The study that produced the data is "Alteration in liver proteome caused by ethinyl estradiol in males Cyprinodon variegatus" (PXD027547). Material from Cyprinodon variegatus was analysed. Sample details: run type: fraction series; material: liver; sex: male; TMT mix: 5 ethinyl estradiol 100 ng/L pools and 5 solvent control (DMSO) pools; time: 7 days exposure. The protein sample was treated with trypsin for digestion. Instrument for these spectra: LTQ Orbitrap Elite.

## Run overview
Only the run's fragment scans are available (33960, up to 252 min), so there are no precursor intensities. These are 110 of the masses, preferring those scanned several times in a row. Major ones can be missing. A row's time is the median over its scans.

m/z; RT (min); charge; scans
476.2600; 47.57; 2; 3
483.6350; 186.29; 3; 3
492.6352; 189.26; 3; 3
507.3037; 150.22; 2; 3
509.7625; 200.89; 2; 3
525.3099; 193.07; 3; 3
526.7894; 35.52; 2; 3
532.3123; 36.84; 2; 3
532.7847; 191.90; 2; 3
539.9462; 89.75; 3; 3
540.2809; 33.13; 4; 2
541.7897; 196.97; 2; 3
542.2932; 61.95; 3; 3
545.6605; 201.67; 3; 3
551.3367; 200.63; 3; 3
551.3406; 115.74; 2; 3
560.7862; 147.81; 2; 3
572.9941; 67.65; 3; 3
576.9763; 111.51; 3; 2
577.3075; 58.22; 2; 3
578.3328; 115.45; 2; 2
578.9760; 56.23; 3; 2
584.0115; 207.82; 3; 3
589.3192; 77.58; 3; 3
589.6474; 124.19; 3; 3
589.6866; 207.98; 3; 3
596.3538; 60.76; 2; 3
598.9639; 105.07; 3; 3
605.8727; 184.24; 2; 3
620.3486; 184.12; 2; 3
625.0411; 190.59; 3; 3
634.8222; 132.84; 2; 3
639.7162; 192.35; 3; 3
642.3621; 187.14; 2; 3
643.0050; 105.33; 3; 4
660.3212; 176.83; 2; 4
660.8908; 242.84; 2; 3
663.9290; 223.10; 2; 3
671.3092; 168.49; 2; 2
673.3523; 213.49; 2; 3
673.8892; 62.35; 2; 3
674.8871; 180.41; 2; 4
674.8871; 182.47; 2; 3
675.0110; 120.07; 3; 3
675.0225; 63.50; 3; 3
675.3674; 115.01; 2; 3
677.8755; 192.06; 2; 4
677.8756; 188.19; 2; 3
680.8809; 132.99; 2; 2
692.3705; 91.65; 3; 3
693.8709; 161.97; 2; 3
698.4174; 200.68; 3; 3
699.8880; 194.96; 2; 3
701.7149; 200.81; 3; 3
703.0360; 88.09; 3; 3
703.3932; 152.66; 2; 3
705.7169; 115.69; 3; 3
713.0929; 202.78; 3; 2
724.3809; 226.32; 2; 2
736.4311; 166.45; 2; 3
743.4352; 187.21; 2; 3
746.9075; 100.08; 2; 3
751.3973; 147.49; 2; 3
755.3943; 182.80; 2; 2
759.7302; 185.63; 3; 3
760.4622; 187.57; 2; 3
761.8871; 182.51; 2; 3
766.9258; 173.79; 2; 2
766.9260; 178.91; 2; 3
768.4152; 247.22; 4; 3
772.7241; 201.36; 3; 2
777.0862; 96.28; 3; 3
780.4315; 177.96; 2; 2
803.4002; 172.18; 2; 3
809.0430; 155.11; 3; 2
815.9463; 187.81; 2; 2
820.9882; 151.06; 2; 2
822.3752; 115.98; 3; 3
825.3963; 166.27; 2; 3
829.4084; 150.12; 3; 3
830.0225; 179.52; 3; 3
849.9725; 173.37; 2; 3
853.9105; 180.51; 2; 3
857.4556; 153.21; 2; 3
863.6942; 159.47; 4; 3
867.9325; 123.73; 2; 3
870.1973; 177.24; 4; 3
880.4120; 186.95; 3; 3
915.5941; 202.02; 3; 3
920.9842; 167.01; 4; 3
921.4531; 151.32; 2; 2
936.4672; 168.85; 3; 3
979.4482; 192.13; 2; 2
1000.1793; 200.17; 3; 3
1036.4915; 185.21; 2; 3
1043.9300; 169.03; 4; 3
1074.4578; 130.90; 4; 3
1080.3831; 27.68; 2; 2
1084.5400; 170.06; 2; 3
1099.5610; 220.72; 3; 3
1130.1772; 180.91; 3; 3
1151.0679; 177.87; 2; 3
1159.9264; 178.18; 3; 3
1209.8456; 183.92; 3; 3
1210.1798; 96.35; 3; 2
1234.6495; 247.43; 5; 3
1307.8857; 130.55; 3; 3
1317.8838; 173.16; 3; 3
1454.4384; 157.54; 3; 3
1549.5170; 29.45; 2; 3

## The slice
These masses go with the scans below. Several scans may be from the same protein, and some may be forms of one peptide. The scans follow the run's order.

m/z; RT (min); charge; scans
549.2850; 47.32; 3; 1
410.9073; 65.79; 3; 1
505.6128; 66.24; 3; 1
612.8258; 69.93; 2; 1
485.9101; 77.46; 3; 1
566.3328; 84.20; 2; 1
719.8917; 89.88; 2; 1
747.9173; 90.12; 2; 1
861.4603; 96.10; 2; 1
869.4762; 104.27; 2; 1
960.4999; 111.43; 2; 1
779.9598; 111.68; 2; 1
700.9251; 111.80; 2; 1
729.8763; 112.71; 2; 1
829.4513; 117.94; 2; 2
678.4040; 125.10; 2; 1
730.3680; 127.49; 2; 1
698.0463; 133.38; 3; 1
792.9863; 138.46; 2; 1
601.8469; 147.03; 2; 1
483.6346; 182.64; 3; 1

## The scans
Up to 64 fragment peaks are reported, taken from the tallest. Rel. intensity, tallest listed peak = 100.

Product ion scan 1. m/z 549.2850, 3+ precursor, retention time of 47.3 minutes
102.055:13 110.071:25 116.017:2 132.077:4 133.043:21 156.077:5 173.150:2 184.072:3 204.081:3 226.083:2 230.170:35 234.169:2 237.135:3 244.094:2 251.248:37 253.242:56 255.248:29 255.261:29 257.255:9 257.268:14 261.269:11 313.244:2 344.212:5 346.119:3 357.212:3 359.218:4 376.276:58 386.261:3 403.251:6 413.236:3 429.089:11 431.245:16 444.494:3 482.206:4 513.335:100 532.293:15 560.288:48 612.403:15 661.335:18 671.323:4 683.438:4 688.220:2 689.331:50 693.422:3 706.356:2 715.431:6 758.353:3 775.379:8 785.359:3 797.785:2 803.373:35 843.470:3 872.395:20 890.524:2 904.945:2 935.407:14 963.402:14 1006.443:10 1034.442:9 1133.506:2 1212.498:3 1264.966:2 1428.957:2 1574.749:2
Possible identities: {"(+229.16)-GGSEENC(+57.02)AVHK(+229.16)": "99%"}
Source protein: Cystatin-like (A0A3Q2DQA3)
Fragment matches: 102.055 = immonium E | 110.071 = immonium H | 133.043 = immonium C(cam) | 226.083 = internal EN-H2O | 230.170 = intact tag | 237.135 = internal VH | 244.094 = internal EN | 344.212 = b2 | 346.119 = internal NC(+57.02)A | 376.276 = y1 | 403.251 = a3 | 413.236 = b3-H2O | 431.245 = b3 | 513.335 = y2 | 532.293 = a4 | 560.288 = b4 | 612.403 = y3 | 661.335 = a5 | 671.323 = b5-H2O | 683.438 = y4 | 689.331 = b5 | 775.379 = a6 | 785.359 = b6-H2O | 803.373 = b6 | 843.470 = y5 | 935.407 = a7 | 963.402 = b7 | 1006.443 = a8 | 1034.442 = b8 | 1133.506 = b9

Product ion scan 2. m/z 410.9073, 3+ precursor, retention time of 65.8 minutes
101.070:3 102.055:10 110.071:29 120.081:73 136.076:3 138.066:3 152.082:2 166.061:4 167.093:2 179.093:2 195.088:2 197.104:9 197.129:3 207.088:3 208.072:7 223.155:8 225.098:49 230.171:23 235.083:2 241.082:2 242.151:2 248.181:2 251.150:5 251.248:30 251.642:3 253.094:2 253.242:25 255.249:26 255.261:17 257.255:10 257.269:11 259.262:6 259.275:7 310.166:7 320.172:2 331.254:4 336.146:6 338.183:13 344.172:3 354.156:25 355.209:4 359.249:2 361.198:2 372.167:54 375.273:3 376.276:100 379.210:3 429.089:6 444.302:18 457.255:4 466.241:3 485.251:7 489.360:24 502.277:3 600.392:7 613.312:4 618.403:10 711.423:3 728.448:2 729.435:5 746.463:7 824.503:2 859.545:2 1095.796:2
Possible identities: {"FSHIQELK(+229.16)": "99%"}
Source protein: Fatty acid-binding protein, liver-type (A0A3Q2GN34)
Fragment matches: 101.070 = immonium Q | 102.055 = immonium E | 110.071 = immonium H | 120.081 = immonium F | 197.104 = internal SH-CO | 207.088 = internal SH-H2O | 223.155 = internal HI-CO | 225.098 = internal SH | 230.171 = intact tag | 242.151 = internal IQ | 251.150 = internal HI | 320.172 = internal SHI-H2O | 338.183 = internal SHI | 344.172 = a3 | 354.156 = b3-H2O | 359.249 = y1-NH3 | 372.167 = b3 | 376.276 = y1 | 379.210 = internal HIQ | 457.255 = a4 | 466.241 = internal SHIQ | 485.251 = b4 | 489.360 = y2 | 600.392 = y3-H2O | 613.312 = b5 | 618.403 = y3 | 728.448 = y4-H2O | 729.435 = y4-NH3 | 746.463 = y4 | 859.545 = y5

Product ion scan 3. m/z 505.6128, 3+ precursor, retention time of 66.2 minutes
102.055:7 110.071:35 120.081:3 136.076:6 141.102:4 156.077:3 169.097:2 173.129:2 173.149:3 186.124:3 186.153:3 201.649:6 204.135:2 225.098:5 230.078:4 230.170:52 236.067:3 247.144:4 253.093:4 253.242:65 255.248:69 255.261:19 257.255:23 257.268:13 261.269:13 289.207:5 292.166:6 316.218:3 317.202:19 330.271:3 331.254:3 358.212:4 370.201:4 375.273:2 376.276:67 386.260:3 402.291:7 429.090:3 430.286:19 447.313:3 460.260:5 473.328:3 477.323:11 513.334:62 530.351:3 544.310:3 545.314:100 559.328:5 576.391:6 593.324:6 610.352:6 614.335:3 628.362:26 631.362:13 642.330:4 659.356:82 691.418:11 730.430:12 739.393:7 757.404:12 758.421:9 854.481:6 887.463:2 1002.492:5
Possible identities: {"(+229.16)-SIDNVEDHK(+229.16)": "99%"}
Source protein: Peroxiredoxin-6 (A0A3Q2E494)
Fragment matches: 102.055 = immonium E | 110.071 = immonium H | 225.098 = internal DH-CO | 230.078 = internal DN | 230.170 = intact tag | 253.093 = internal DH | 289.207 = a1 | 317.202 = b1 | 370.201 = y4-H2O++ | 376.276 = y1 | 402.291 = a2 | 430.286 = b2 | 513.334 = y2 | 545.314 = b3 | 610.352 = y3-H2O | 628.362 = y3 | 631.362 = a4 | 642.330 = b4-NH3 | 659.356 = b4 | 730.430 = a5 | 739.393 = y4-H2O | 757.404 = y4 | 758.421 = b5 | 887.463 = b6 | 1002.492 = b7

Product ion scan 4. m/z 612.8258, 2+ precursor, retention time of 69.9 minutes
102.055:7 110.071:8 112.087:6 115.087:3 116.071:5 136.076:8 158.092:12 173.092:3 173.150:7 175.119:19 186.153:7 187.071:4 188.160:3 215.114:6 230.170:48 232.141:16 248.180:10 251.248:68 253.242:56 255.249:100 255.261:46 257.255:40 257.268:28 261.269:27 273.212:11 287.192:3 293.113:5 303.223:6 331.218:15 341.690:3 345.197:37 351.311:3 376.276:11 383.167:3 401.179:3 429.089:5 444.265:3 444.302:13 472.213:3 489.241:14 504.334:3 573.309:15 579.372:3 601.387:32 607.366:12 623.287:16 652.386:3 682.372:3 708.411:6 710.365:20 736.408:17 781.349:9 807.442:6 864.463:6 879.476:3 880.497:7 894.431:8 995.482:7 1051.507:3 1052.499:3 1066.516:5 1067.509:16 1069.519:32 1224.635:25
Possible identities: {"(+229.16)-TLYEAGEGR": "99%"}
Source protein: Annexin (A0A3Q2CCN7)
Fragment matches: 102.055 = immonium E | 112.087 = immonium R-NH3 | 136.076 = immonium Y | 158.092 = y1-NH3 | 175.119 = y1 | 215.114 = y2-NH3 | 230.170 = intact tag | 232.141 = y2 | 303.223 = a1 | 331.218 = b1 | 401.179 = y4-NH3 | 444.302 = b2 | 472.213 = y5-NH3 | 489.241 = y5 | 579.372 = a3 | 607.366 = b3 | 708.411 = a4 | 736.408 = b4 | 781.349 = y7 | 807.442 = b5 | 864.463 = b6 | 894.431 = y8 | 1224.635 = prec

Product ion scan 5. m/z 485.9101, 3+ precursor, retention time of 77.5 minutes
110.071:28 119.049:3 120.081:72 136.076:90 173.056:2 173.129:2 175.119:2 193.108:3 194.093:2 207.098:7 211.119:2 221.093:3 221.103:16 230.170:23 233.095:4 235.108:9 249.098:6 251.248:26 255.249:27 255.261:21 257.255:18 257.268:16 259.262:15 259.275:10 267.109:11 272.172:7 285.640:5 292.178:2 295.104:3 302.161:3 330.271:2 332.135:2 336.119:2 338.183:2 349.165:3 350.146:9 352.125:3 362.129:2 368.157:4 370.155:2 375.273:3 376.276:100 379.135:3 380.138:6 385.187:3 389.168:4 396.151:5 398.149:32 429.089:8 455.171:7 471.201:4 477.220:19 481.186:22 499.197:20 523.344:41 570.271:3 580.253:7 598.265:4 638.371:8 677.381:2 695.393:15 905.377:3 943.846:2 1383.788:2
Possible identities: {"MEHTVYGDFK(+229.16)": "99%"}
Source protein: Glycine N-methyltransferase (A0A3Q2CRK8)
Fragment matches: 110.071 = immonium H | 120.081 = immonium F | 136.076 = immonium Y | 173.056 = internal GD | 221.093 = internal YG | 230.170 = intact tag | 233.095 = a2 | 249.098 = internal EH-H2O | 267.109 = internal EH | 336.119 = internal YGD | 338.183 = internal HTV | 350.146 = internal EHT-H2O | 368.157 = internal EHT | 370.155 = a3 | 376.276 = y1 | 380.138 = b3-H2O | 398.149 = b3 | 471.201 = a4 | 481.186 = b4-H2O | 499.197 = b4 | 523.344 = y2 | 570.271 = a5 | 580.253 = b5-H2O | 598.265 = b5 | 638.371 = y3 | 677.381 = y4-H2O | 695.393 = y4

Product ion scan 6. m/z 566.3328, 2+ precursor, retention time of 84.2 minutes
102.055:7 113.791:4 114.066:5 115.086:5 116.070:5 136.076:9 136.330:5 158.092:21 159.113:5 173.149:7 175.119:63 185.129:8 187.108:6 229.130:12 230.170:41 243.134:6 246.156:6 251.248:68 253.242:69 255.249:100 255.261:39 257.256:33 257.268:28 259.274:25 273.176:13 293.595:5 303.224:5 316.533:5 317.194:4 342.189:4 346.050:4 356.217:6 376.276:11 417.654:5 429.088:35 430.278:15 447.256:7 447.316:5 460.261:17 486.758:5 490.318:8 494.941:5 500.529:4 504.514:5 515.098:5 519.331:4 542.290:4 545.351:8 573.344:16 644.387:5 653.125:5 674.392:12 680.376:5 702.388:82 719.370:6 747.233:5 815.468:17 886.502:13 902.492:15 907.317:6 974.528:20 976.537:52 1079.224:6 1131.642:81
Possible identities: {"(+229.16)-TELEIAAR": "90%"}
Source protein: V-type proton ATPase subunit D (A0A3Q2CBW5)
Fragment matches: 102.055 = immonium E | 158.092 = y1-NH3 | 175.119 = y1 | 229.130 = y2-NH3 | 230.170 = intact tag | 246.156 = y2 | 303.224 = a1 | 317.194 = y3 | 356.217 = internal LEI | 430.278 = y4 | 460.261 = b2 | 542.290 = y5-NH3 | 545.351 = a3 | 573.344 = b3 | 674.392 = a4 | 702.388 = b4 | 815.468 = b5 | 886.502 = b6

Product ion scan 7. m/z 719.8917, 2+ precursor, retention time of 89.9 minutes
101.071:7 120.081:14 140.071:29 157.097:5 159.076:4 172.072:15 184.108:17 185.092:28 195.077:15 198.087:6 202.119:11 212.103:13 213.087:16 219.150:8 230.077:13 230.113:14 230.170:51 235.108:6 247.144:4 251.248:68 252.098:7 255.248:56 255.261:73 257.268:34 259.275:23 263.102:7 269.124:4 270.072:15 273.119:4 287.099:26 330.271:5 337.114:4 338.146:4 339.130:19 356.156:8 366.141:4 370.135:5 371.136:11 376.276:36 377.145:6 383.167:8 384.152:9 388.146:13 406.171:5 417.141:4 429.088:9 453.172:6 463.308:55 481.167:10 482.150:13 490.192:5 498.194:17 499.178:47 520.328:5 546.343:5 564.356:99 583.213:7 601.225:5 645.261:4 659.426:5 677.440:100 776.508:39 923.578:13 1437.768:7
Possible identities: {"QTGNDFVITSK(+229.16)": "99%"}
Source protein: Fatty acid-binding protein, liver-type (A0A3Q2GN34)
Fragment matches: 101.071 = a1 | 120.081 = immonium F | 159.076 = internal TG | 172.072 = internal GN | 202.119 = a2 | 212.103 = b2-H2O | 213.087 = b2-NH3 | 219.150 = internal FV-CO | 230.077 = internal ND | 230.113 = b2 | 230.170 = intact tag | 235.108 = internal DF-CO | 247.144 = internal FV | 263.102 = internal DF | 269.124 = b3-H2O | 273.119 = internal TGN | 287.099 = internal GND | 376.276 = y1 | 377.145 = internal NDF | 383.167 = b4-H2O | 384.152 = b4-NH3 | 388.146 = internal TGND | 463.308 = y2 | 498.194 = b5-H2O | 499.178 = b5-NH3 | 546.343 = y3-H2O | 564.356 = y3 | 645.261 = b6-H2O | 659.426 = y4-H2O | 677.440 = y4 | 776.508 = y5 | 923.578 = y6

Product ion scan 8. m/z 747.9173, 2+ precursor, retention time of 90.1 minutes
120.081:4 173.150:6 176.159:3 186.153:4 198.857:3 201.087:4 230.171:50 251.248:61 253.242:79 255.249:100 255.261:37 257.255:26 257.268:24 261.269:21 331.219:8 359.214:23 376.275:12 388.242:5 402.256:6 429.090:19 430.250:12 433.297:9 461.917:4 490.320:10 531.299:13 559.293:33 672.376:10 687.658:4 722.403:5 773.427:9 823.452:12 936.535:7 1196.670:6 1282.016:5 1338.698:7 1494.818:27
Possible identities: {"(+229.16)-EAEITTMGGK(+229.16)": "99%"}
Source protein: Fatty acid-binding protein, liver-type (A0A3Q2GN34)
Fragment matches: 230.171 = intact tag | 331.219 = a1 | 359.214 = b1 | 376.275 = y1 | 402.256 = a2 | 430.250 = b2 | 433.297 = y2 | 490.320 = y3 | 531.299 = a3 | 559.293 = b3 | 672.376 = b4 | 722.403 = y5 | 773.427 = b5 | 823.452 = y6 | 936.535 = y7 | 1494.818 = prec

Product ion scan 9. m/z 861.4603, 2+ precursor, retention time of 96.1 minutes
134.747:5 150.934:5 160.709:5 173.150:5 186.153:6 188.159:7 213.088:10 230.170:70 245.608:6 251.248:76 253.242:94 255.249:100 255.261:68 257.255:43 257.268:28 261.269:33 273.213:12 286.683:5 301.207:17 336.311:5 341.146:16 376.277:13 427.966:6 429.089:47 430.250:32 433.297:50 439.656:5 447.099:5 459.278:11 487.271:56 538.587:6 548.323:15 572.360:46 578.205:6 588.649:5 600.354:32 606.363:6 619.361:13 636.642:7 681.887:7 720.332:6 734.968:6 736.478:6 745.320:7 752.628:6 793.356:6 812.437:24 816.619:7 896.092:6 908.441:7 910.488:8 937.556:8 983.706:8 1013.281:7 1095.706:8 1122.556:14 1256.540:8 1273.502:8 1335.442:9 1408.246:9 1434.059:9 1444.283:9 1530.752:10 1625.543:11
Possible identities: {"(+229.16)-AEGLPDQYADGK(+229.16)": "99%"}
Source protein: Glycine N-methyltransferase (A0A3Q2CRK8)
Fragment matches: 230.170 = intact tag | 273.213 = a1 | 301.207 = b1 | 341.146 = internal PDQ | 376.277 = y1 | 430.250 = b2 | 433.297 = y2 | 459.278 = a3 | 487.271 = b3 | 548.323 = y3 | 572.360 = a4 | 600.354 = b4 | 619.361 = y4 | 812.437 = b6 | 910.488 = y6 | 1122.556 = y8

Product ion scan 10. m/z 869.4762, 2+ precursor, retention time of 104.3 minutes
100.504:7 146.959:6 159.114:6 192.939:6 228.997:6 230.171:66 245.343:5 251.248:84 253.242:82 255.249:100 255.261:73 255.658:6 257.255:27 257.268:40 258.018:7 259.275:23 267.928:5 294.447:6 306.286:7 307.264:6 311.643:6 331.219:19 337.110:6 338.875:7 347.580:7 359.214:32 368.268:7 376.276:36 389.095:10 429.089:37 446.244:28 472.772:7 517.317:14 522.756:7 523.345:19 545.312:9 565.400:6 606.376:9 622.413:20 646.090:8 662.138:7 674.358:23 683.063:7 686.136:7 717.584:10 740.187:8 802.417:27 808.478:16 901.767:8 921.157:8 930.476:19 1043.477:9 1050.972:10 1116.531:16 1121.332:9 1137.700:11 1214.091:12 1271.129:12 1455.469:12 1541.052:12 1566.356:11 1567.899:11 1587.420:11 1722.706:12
Possible identities: {"(+229.16)-ESVEQQADVFK(+229.16)": "99%"}
Source protein: Dynamin-like GTPase OPA1, mitochondrial (A0A3Q2C9K0)
Fragment matches: 230.171 = intact tag | 331.219 = a1 | 359.214 = b1 | 376.276 = y1 | 446.244 = b2 | 517.317 = a3 | 523.345 = y2 | 545.312 = b3 | 622.413 = y3 | 674.358 = b4 | 802.417 = b5 | 808.478 = y5 | 930.476 = b6 | 1116.531 = b8

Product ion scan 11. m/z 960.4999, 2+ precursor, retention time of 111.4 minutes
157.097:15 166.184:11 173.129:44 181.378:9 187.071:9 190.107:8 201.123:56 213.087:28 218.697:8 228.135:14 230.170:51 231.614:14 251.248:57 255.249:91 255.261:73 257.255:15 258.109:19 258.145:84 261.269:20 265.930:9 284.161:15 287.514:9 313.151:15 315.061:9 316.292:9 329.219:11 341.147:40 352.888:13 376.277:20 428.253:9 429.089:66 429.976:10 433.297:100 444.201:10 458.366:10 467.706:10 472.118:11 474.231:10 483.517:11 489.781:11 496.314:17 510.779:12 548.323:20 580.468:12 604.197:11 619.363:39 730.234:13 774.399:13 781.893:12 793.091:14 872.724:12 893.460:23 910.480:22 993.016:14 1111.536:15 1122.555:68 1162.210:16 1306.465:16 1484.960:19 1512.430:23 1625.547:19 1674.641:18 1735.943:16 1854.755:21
Compared with scan 9, this peptide measures about 198.08 Da heavier. Recurring here: that scan's y1, y2, y3, y4, y6 and y8.
Possible identities: {"SLGVAAEGLPDQYADGK(+229.16)": "99%"}
Source protein: Glycine N-methyltransferase (A0A3Q2CRK8)
Fragment matches: 173.129 = a2 | 201.123 = b2 | 228.135 = internal GVA | 230.170 = intact tag | 258.109 = internal AEG | 258.145 = b3 | 341.147 = internal PDQ | 376.277 = y1 | 428.253 = b5 | 433.297 = y2 | 548.323 = y3 | 619.363 = y4 | 893.460 = y6-NH3 | 910.480 = y6 | 1122.555 = y8

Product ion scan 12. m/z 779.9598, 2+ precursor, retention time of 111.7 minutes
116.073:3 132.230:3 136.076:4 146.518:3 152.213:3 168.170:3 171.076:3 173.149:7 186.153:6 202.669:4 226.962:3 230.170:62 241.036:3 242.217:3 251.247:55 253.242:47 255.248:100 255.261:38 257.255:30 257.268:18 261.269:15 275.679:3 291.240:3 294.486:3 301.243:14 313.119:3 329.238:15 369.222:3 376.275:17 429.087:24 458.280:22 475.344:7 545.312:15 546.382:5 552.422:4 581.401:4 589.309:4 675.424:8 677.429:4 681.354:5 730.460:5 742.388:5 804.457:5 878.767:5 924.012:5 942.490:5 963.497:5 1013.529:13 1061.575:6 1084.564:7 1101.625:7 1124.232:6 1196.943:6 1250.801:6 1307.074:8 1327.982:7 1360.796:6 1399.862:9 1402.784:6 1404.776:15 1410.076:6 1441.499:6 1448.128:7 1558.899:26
Possible identities: {"(+229.16)-VESPLEEAVK(+229.16)": "99%"}
Source protein: N-alpha-acetyltransferase 15, NatA auxiliary subunit (A0A3Q2C6J7)
Fragment matches: 230.170 = intact tag | 301.243 = a1 | 329.238 = b1 | 376.275 = y1 | 458.280 = b2 | 475.344 = y2 | 545.312 = b3 | 546.382 = y3 | 675.424 = y4 | 804.457 = y5 | 1013.529 = b7 | 1084.564 = b8 | 1101.625 = y8 | 1558.899 = prec

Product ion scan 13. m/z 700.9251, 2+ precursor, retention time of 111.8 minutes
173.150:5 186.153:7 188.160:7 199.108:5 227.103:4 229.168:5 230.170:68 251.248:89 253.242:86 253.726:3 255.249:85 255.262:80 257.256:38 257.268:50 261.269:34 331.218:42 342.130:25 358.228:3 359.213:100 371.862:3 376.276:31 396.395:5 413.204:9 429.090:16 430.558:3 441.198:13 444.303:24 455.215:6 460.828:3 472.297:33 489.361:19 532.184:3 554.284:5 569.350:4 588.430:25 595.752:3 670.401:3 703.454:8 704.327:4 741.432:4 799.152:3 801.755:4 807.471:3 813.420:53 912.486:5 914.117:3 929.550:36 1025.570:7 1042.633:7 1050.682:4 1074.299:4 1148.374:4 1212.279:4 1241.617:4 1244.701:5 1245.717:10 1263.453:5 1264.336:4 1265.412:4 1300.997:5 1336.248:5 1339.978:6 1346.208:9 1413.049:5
Possible identities: {"(+229.16)-ELPEDVIK(+229.16)": "99%"}
Source protein: Fatty acid-binding protein, liver-type (A0A3Q2GN34)
Fragment matches: 230.170 = intact tag | 331.218 = a1 | 342.130 = internal PED | 359.213 = b1 | 376.276 = y1 | 441.198 = internal PEDV | 444.303 = a2 | 455.215 = internal LPED | 472.297 = b2 | 489.361 = y2 | 554.284 = internal PEDVI | 569.350 = b3 | 588.430 = y3 | 703.454 = y4 | 813.420 = b5 | 912.486 = b6 | 929.550 = y6 | 1025.570 = b7 | 1042.633 = y7

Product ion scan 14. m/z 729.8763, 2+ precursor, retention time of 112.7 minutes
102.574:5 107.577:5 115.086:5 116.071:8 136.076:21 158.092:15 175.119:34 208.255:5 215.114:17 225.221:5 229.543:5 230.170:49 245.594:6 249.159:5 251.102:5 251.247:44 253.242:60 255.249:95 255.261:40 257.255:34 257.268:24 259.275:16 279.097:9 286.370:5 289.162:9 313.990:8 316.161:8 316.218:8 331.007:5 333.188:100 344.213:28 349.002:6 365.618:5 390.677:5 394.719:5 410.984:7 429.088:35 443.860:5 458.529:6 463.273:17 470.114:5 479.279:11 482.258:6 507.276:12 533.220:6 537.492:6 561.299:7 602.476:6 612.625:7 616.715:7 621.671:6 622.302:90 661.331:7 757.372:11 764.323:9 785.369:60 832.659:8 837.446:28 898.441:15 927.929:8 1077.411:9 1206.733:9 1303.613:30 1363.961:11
Possible identities: {"(+229.16)-NYDYILDTGR": "99%"}
Source protein: Glycine N-methyltransferase (A0A3Q2CRK8)
Fragment matches: 136.076 = immonium Y | 158.092 = y1-NH3 | 175.119 = y1 | 215.114 = y2-NH3 | 230.170 = intact tag | 316.161 = y3-NH3 | 316.218 = a1 | 333.188 = y3 | 344.213 = b1 | 479.279 = a2 | 507.276 = b2 | 561.299 = y5 | 622.302 = b3 | 757.372 = a4 | 785.369 = b4 | 837.446 = y7

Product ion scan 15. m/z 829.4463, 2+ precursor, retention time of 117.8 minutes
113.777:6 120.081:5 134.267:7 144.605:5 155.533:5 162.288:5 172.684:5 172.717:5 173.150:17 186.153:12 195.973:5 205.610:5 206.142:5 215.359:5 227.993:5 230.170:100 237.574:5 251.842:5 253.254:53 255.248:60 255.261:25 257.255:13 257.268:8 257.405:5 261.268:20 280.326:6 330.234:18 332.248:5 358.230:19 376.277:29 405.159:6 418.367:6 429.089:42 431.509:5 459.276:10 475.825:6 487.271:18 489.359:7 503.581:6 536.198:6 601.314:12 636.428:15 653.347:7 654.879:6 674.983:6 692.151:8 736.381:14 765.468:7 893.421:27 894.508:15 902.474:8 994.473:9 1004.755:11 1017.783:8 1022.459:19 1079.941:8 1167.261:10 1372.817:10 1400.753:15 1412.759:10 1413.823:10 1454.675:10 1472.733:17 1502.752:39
Possible identities: {"(+229.16)-QENYEEFLK(+229.16)": "99%"}
Source protein: Fatty acid-binding protein, liver-type (A0A3Q2GN34)
Fragment matches: 120.081 = immonium F | 230.170 = intact tag | 330.234 = a1 | 358.230 = b1 | 376.277 = y1 | 459.276 = a2 | 487.271 = b2 | 489.359 = y2 | 536.198 = internal ENYE | 601.314 = b3 | 636.428 = y3 | 765.468 = y4 | 893.421 = b5 | 894.508 = y5 | 994.473 = a6 | 1022.459 = b6

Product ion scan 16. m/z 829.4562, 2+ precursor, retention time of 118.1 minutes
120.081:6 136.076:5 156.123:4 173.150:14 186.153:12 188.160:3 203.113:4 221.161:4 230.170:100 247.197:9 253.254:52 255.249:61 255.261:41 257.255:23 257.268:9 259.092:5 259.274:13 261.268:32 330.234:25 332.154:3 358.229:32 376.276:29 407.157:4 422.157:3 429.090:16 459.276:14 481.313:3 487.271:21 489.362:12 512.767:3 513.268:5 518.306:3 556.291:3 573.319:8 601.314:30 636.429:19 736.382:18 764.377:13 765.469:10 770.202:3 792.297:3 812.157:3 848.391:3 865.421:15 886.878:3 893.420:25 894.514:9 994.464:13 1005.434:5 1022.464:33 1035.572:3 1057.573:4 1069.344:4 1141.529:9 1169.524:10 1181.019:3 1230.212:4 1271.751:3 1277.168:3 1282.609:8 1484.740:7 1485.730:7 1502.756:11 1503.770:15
Same precursor as scan 15 and at about the same time. Recurring here: scan 15's b3, b5, b6, y1, y2, y3, y4 and y5.
Possible identities: {"(+229.16)-QENYEEFLK(+229.16)": "90%"}
Source protein: Fatty acid-binding protein, liver-type (A0A3Q2GN34)
Fragment matches: 120.081 = immonium F | 136.076 = immonium Y | 230.170 = intact tag | 330.234 = a1 | 358.229 = b1 | 376.276 = y1 | 407.157 = internal ENY | 422.157 = internal YEE | 459.276 = a2 | 487.271 = b2 | 489.362 = y2 | 573.319 = a3 | 601.314 = b3 | 636.429 = y3 | 736.382 = a4 | 764.377 = b4 | 765.469 = y4 | 865.421 = a5 | 893.420 = b5 | 894.514 = y5 | 994.464 = a6 | 1005.434 = b6-NH3 | 1022.464 = b6 | 1057.573 = y6 | 1141.529 = a7 | 1169.524 = b7 | 1282.609 = b8

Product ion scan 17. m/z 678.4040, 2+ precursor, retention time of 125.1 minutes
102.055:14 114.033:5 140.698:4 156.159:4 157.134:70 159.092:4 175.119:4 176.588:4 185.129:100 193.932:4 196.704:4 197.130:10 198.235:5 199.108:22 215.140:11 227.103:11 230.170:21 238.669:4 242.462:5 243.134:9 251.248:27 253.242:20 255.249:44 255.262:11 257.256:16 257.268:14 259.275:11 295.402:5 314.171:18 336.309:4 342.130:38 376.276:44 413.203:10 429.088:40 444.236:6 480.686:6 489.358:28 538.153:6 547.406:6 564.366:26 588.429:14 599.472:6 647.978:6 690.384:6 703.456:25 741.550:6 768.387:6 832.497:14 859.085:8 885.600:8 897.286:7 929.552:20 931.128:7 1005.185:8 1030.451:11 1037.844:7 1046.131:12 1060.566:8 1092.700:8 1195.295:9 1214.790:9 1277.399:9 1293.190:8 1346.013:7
Compared with scan 13, the neutral mass is about 45.04 Da lighter. Shared peaks include that scan's y1, y2, y3, y4 and y6. Shifted by that mass: that scan's b1 to 314.171 (b3 here).
Possible identities: {"ALELPEDVIK(+229.16)": "99%"}
Source protein: Fatty acid-binding protein, liver-type (A0A3Q2GN34)
Fragment matches: 102.055 = immonium E | 157.134 = a2 | 185.129 = b2 | 230.170 = intact tag | 314.171 = b3 | 342.130 = internal PED | 376.276 = y1 | 489.358 = y2 | 588.429 = y3 | 703.456 = y4 | 832.497 = y5 | 929.552 = y6

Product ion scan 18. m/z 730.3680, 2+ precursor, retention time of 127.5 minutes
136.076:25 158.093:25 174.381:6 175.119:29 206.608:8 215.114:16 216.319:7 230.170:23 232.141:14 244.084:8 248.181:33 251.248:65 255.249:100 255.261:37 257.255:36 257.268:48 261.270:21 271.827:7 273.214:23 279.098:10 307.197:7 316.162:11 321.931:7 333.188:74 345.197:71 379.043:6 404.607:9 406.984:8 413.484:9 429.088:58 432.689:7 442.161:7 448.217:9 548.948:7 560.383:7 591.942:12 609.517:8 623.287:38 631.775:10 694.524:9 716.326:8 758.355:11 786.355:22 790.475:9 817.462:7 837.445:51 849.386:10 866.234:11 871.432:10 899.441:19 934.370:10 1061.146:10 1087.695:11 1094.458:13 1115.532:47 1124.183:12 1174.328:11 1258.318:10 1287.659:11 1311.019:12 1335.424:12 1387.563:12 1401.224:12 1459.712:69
Compared with scan 14, the neutral mass is about 0.98 Da heavier. Shared peaks include that scan's y1, y3 and y7. Moved by the same mass: scan 14's b1 to 345.197, b3 to 623.287, b4 to 786.355.
Possible identities: {"(+229.16)-N(+0.98)YDYILDTGR": "99%"}
Source protein: Glycine N-methyltransferase (A0A3Q2CRK8)
Fragment matches: 136.076 = immonium Y | 158.093 = y1-NH3 | 175.119 = y1 | 215.114 = y2-NH3 | 230.170 = intact tag | 232.141 = y2 | 316.162 = y3-NH3 | 333.188 = y3 | 345.197 = b1 | 442.161 = internal YDY | 448.217 = y4 | 623.287 = b3 | 758.355 = a4 | 786.355 = b4 | 837.445 = y7 | 899.441 = b5 | 1115.532 = y9

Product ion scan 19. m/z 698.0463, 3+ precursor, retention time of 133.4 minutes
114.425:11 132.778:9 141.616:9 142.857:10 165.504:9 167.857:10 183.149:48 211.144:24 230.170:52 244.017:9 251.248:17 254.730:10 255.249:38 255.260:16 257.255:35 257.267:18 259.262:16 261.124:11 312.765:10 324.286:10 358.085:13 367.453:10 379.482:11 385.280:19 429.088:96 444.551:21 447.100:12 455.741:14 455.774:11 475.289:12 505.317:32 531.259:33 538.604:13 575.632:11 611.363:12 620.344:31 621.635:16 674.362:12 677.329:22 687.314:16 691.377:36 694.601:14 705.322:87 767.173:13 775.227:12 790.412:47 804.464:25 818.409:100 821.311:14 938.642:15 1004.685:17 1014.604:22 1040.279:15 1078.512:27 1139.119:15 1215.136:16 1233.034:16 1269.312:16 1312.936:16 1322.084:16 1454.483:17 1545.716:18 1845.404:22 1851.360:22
Possible identities: {"(+229.16)-EGDSSLPYPIIADEK(+229.16)": "99%"}
Source protein: Peroxiredoxin-6 (A0A3Q2E494)
Fragment matches: 230.170 = intact tag | 505.317 = y2 | 531.259 = b3 | 620.344 = y3 | 674.362 = y4-NH3 | 677.329 = a5 | 687.314 = b5-H2O | 691.377 = y4 | 705.322 = b5 | 790.412 = a6 | 804.464 = y5 | 818.409 = b6 | 1014.604 = y7 | 1078.512 = b8

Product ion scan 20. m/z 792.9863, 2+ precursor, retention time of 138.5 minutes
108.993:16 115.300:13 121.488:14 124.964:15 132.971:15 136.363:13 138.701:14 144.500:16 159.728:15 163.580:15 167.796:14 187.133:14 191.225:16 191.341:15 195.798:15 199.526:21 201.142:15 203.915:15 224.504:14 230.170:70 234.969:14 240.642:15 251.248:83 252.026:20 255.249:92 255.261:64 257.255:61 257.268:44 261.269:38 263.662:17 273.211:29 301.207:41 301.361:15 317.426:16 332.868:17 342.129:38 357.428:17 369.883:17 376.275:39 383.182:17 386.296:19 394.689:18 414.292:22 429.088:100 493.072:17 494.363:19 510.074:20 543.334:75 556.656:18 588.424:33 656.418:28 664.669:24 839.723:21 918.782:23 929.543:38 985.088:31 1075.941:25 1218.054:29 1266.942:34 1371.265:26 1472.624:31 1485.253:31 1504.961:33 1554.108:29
Relative to scan 17, this peptide measures about 229.16 Da heavier. The peaks in common include scan 17's y1, y3 and y6. Shifted by that mass: scan 17's b2 to 414.292, b3 to 543.334.
Possible identities: {"(+229.16)-ALELPEDVIK(+229.16)": "98%"}
Source protein: Fatty acid-binding protein, liver-type (A0A3Q2GN34)
Fragment matches: 230.170 = intact tag | 273.211 = a1 | 301.207 = b1 | 376.275 = y1 | 386.296 = a2 | 414.292 = b2 | 543.334 = b3 | 588.424 = y3 | 656.418 = b4 | 929.543 = y6

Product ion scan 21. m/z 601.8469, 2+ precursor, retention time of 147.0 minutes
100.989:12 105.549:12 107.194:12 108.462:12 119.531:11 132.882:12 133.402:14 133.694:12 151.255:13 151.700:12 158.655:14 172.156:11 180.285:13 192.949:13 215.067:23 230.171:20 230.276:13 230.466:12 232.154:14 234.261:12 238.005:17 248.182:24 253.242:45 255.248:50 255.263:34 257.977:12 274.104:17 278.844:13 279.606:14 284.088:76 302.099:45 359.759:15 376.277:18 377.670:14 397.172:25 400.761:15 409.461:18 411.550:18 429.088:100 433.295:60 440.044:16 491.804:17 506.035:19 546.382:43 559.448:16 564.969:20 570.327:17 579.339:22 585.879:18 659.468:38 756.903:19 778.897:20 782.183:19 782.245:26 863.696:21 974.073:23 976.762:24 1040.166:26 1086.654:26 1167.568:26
Possible identities: {"(+42.01)-GDSLELIGK(+229.16)": "99%"}
Source protein: Lysine-specific demethylase (A0A3Q2DD50)
Fragment matches: 215.067 = b2 | 230.171 = intact tag | 274.104 = a3 | 284.088 = b3-H2O | 302.099 = b3 | 376.277 = y1 | 397.172 = b4-H2O | 433.295 = y2 | 546.382 = y3 | 659.468 = y4

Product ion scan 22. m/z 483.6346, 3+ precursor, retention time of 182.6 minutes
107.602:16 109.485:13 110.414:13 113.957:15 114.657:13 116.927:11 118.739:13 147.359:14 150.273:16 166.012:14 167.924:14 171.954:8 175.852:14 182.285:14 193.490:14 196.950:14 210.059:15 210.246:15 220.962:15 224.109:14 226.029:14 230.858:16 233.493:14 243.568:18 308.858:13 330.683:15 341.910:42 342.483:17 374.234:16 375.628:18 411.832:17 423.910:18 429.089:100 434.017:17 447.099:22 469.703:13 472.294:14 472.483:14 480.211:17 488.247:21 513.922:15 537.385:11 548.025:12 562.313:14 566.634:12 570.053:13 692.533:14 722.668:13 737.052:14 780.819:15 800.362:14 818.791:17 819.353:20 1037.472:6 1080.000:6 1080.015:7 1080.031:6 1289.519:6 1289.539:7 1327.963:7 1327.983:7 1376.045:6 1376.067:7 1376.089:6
Possible identities: no peptide assigned

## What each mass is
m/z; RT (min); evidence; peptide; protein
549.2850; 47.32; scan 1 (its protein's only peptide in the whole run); (+229.16)-GGSEENC(+57.02)AVHK(+229.16); Cystatin-like (A0A3Q2DQA3) (rests on one peptide)
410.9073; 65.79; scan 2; FSHIQELK(+229.16); Fatty acid-binding protein, liver-type (A0A3Q2GN34)
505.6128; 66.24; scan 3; (+229.16)-SIDNVEDHK(+229.16); Peroxiredoxin-6 (A0A3Q2E494)
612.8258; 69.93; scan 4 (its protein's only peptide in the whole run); (+229.16)-TLYEAGEGR; Annexin (A0A3Q2CCN7) (rests on one peptide)
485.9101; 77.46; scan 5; MEHTVYGDFK(+229.16); Glycine N-methyltransferase (A0A3Q2CRK8)
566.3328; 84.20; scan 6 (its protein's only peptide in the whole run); (+229.16)-TELEIAAR; V-type proton ATPase subunit D (A0A3Q2CBW5) (rests on one peptide)
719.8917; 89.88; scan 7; QTGNDFVITSK(+229.16); Fatty acid-binding protein, liver-type (A0A3Q2GN34)
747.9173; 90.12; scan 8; (+229.16)-EAEITTMGGK(+229.16); Fatty acid-binding protein, liver-type (A0A3Q2GN34)
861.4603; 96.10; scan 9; (+229.16)-AEGLPDQYADGK(+229.16); Glycine N-methyltransferase (A0A3Q2CRK8)
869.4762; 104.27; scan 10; (+229.16)-ESVEQQADVFK(+229.16); Dynamin-like GTPase OPA1, mitochondrial (A0A3Q2C9K0)
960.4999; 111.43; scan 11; SLGVAAEGLPDQYADGK(+229.16); Glycine N-methyltransferase (A0A3Q2CRK8)
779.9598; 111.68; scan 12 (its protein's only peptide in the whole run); (+229.16)-VESPLEEAVK(+229.16); N-alpha-acetyltransferase 15, NatA auxiliary subunit (A0A3Q2C6J7) (rests on one peptide)
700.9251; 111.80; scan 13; (+229.16)-ELPEDVIK(+229.16); Fatty acid-binding protein, liver-type (A0A3Q2GN34)
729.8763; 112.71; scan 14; (+229.16)-NYDYILDTGR; Glycine N-methyltransferase (A0A3Q2CRK8)
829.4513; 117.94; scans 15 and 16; (+229.16)-QENYEEFLK(+229.16); Fatty acid-binding protein, liver-type (A0A3Q2GN34)
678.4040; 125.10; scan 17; ALELPEDVIK(+229.16); Fatty acid-binding protein, liver-type (A0A3Q2GN34)
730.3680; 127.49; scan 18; (+229.16)-N(+0.98)YDYILDTGR; Glycine N-methyltransferase (A0A3Q2CRK8)
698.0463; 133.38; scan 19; (+229.16)-EGDSSLPYPIIADEK(+229.16); Peroxiredoxin-6 (A0A3Q2E494)
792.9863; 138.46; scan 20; (+229.16)-ALELPEDVIK(+229.16); Fatty acid-binding protein, liver-type (A0A3Q2GN34)
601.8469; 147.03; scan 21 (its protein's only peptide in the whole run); (+42.01)-GDSLELIGK(+229.16); Lysine-specific demethylase (A0A3Q2DD50) (rests on one peptide)
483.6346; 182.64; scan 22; unassigned; -

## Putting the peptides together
- Scans 2, 7, 8, 13, 15, 16, 17 and 20: 6 peptides of Fatty acid-binding protein, liver-type (A0A3Q2GN34). These scans cover residues 12-30, 43-53, 68-77 and 97-104 of its 126 residues.
- Scans 3 and 19: 2 peptides of Peroxiredoxin-6 (A0A3Q2E494). These scans cover residues 71-79 and 91-105 of its 221 residues.
- Scans 5, 9, 11, 14 and 18: 4 peptides of Glycine N-methyltransferase (A0A3Q2CRK8). These scans cover residues 11-27, 179-188 and 265-274 of its 295 residues.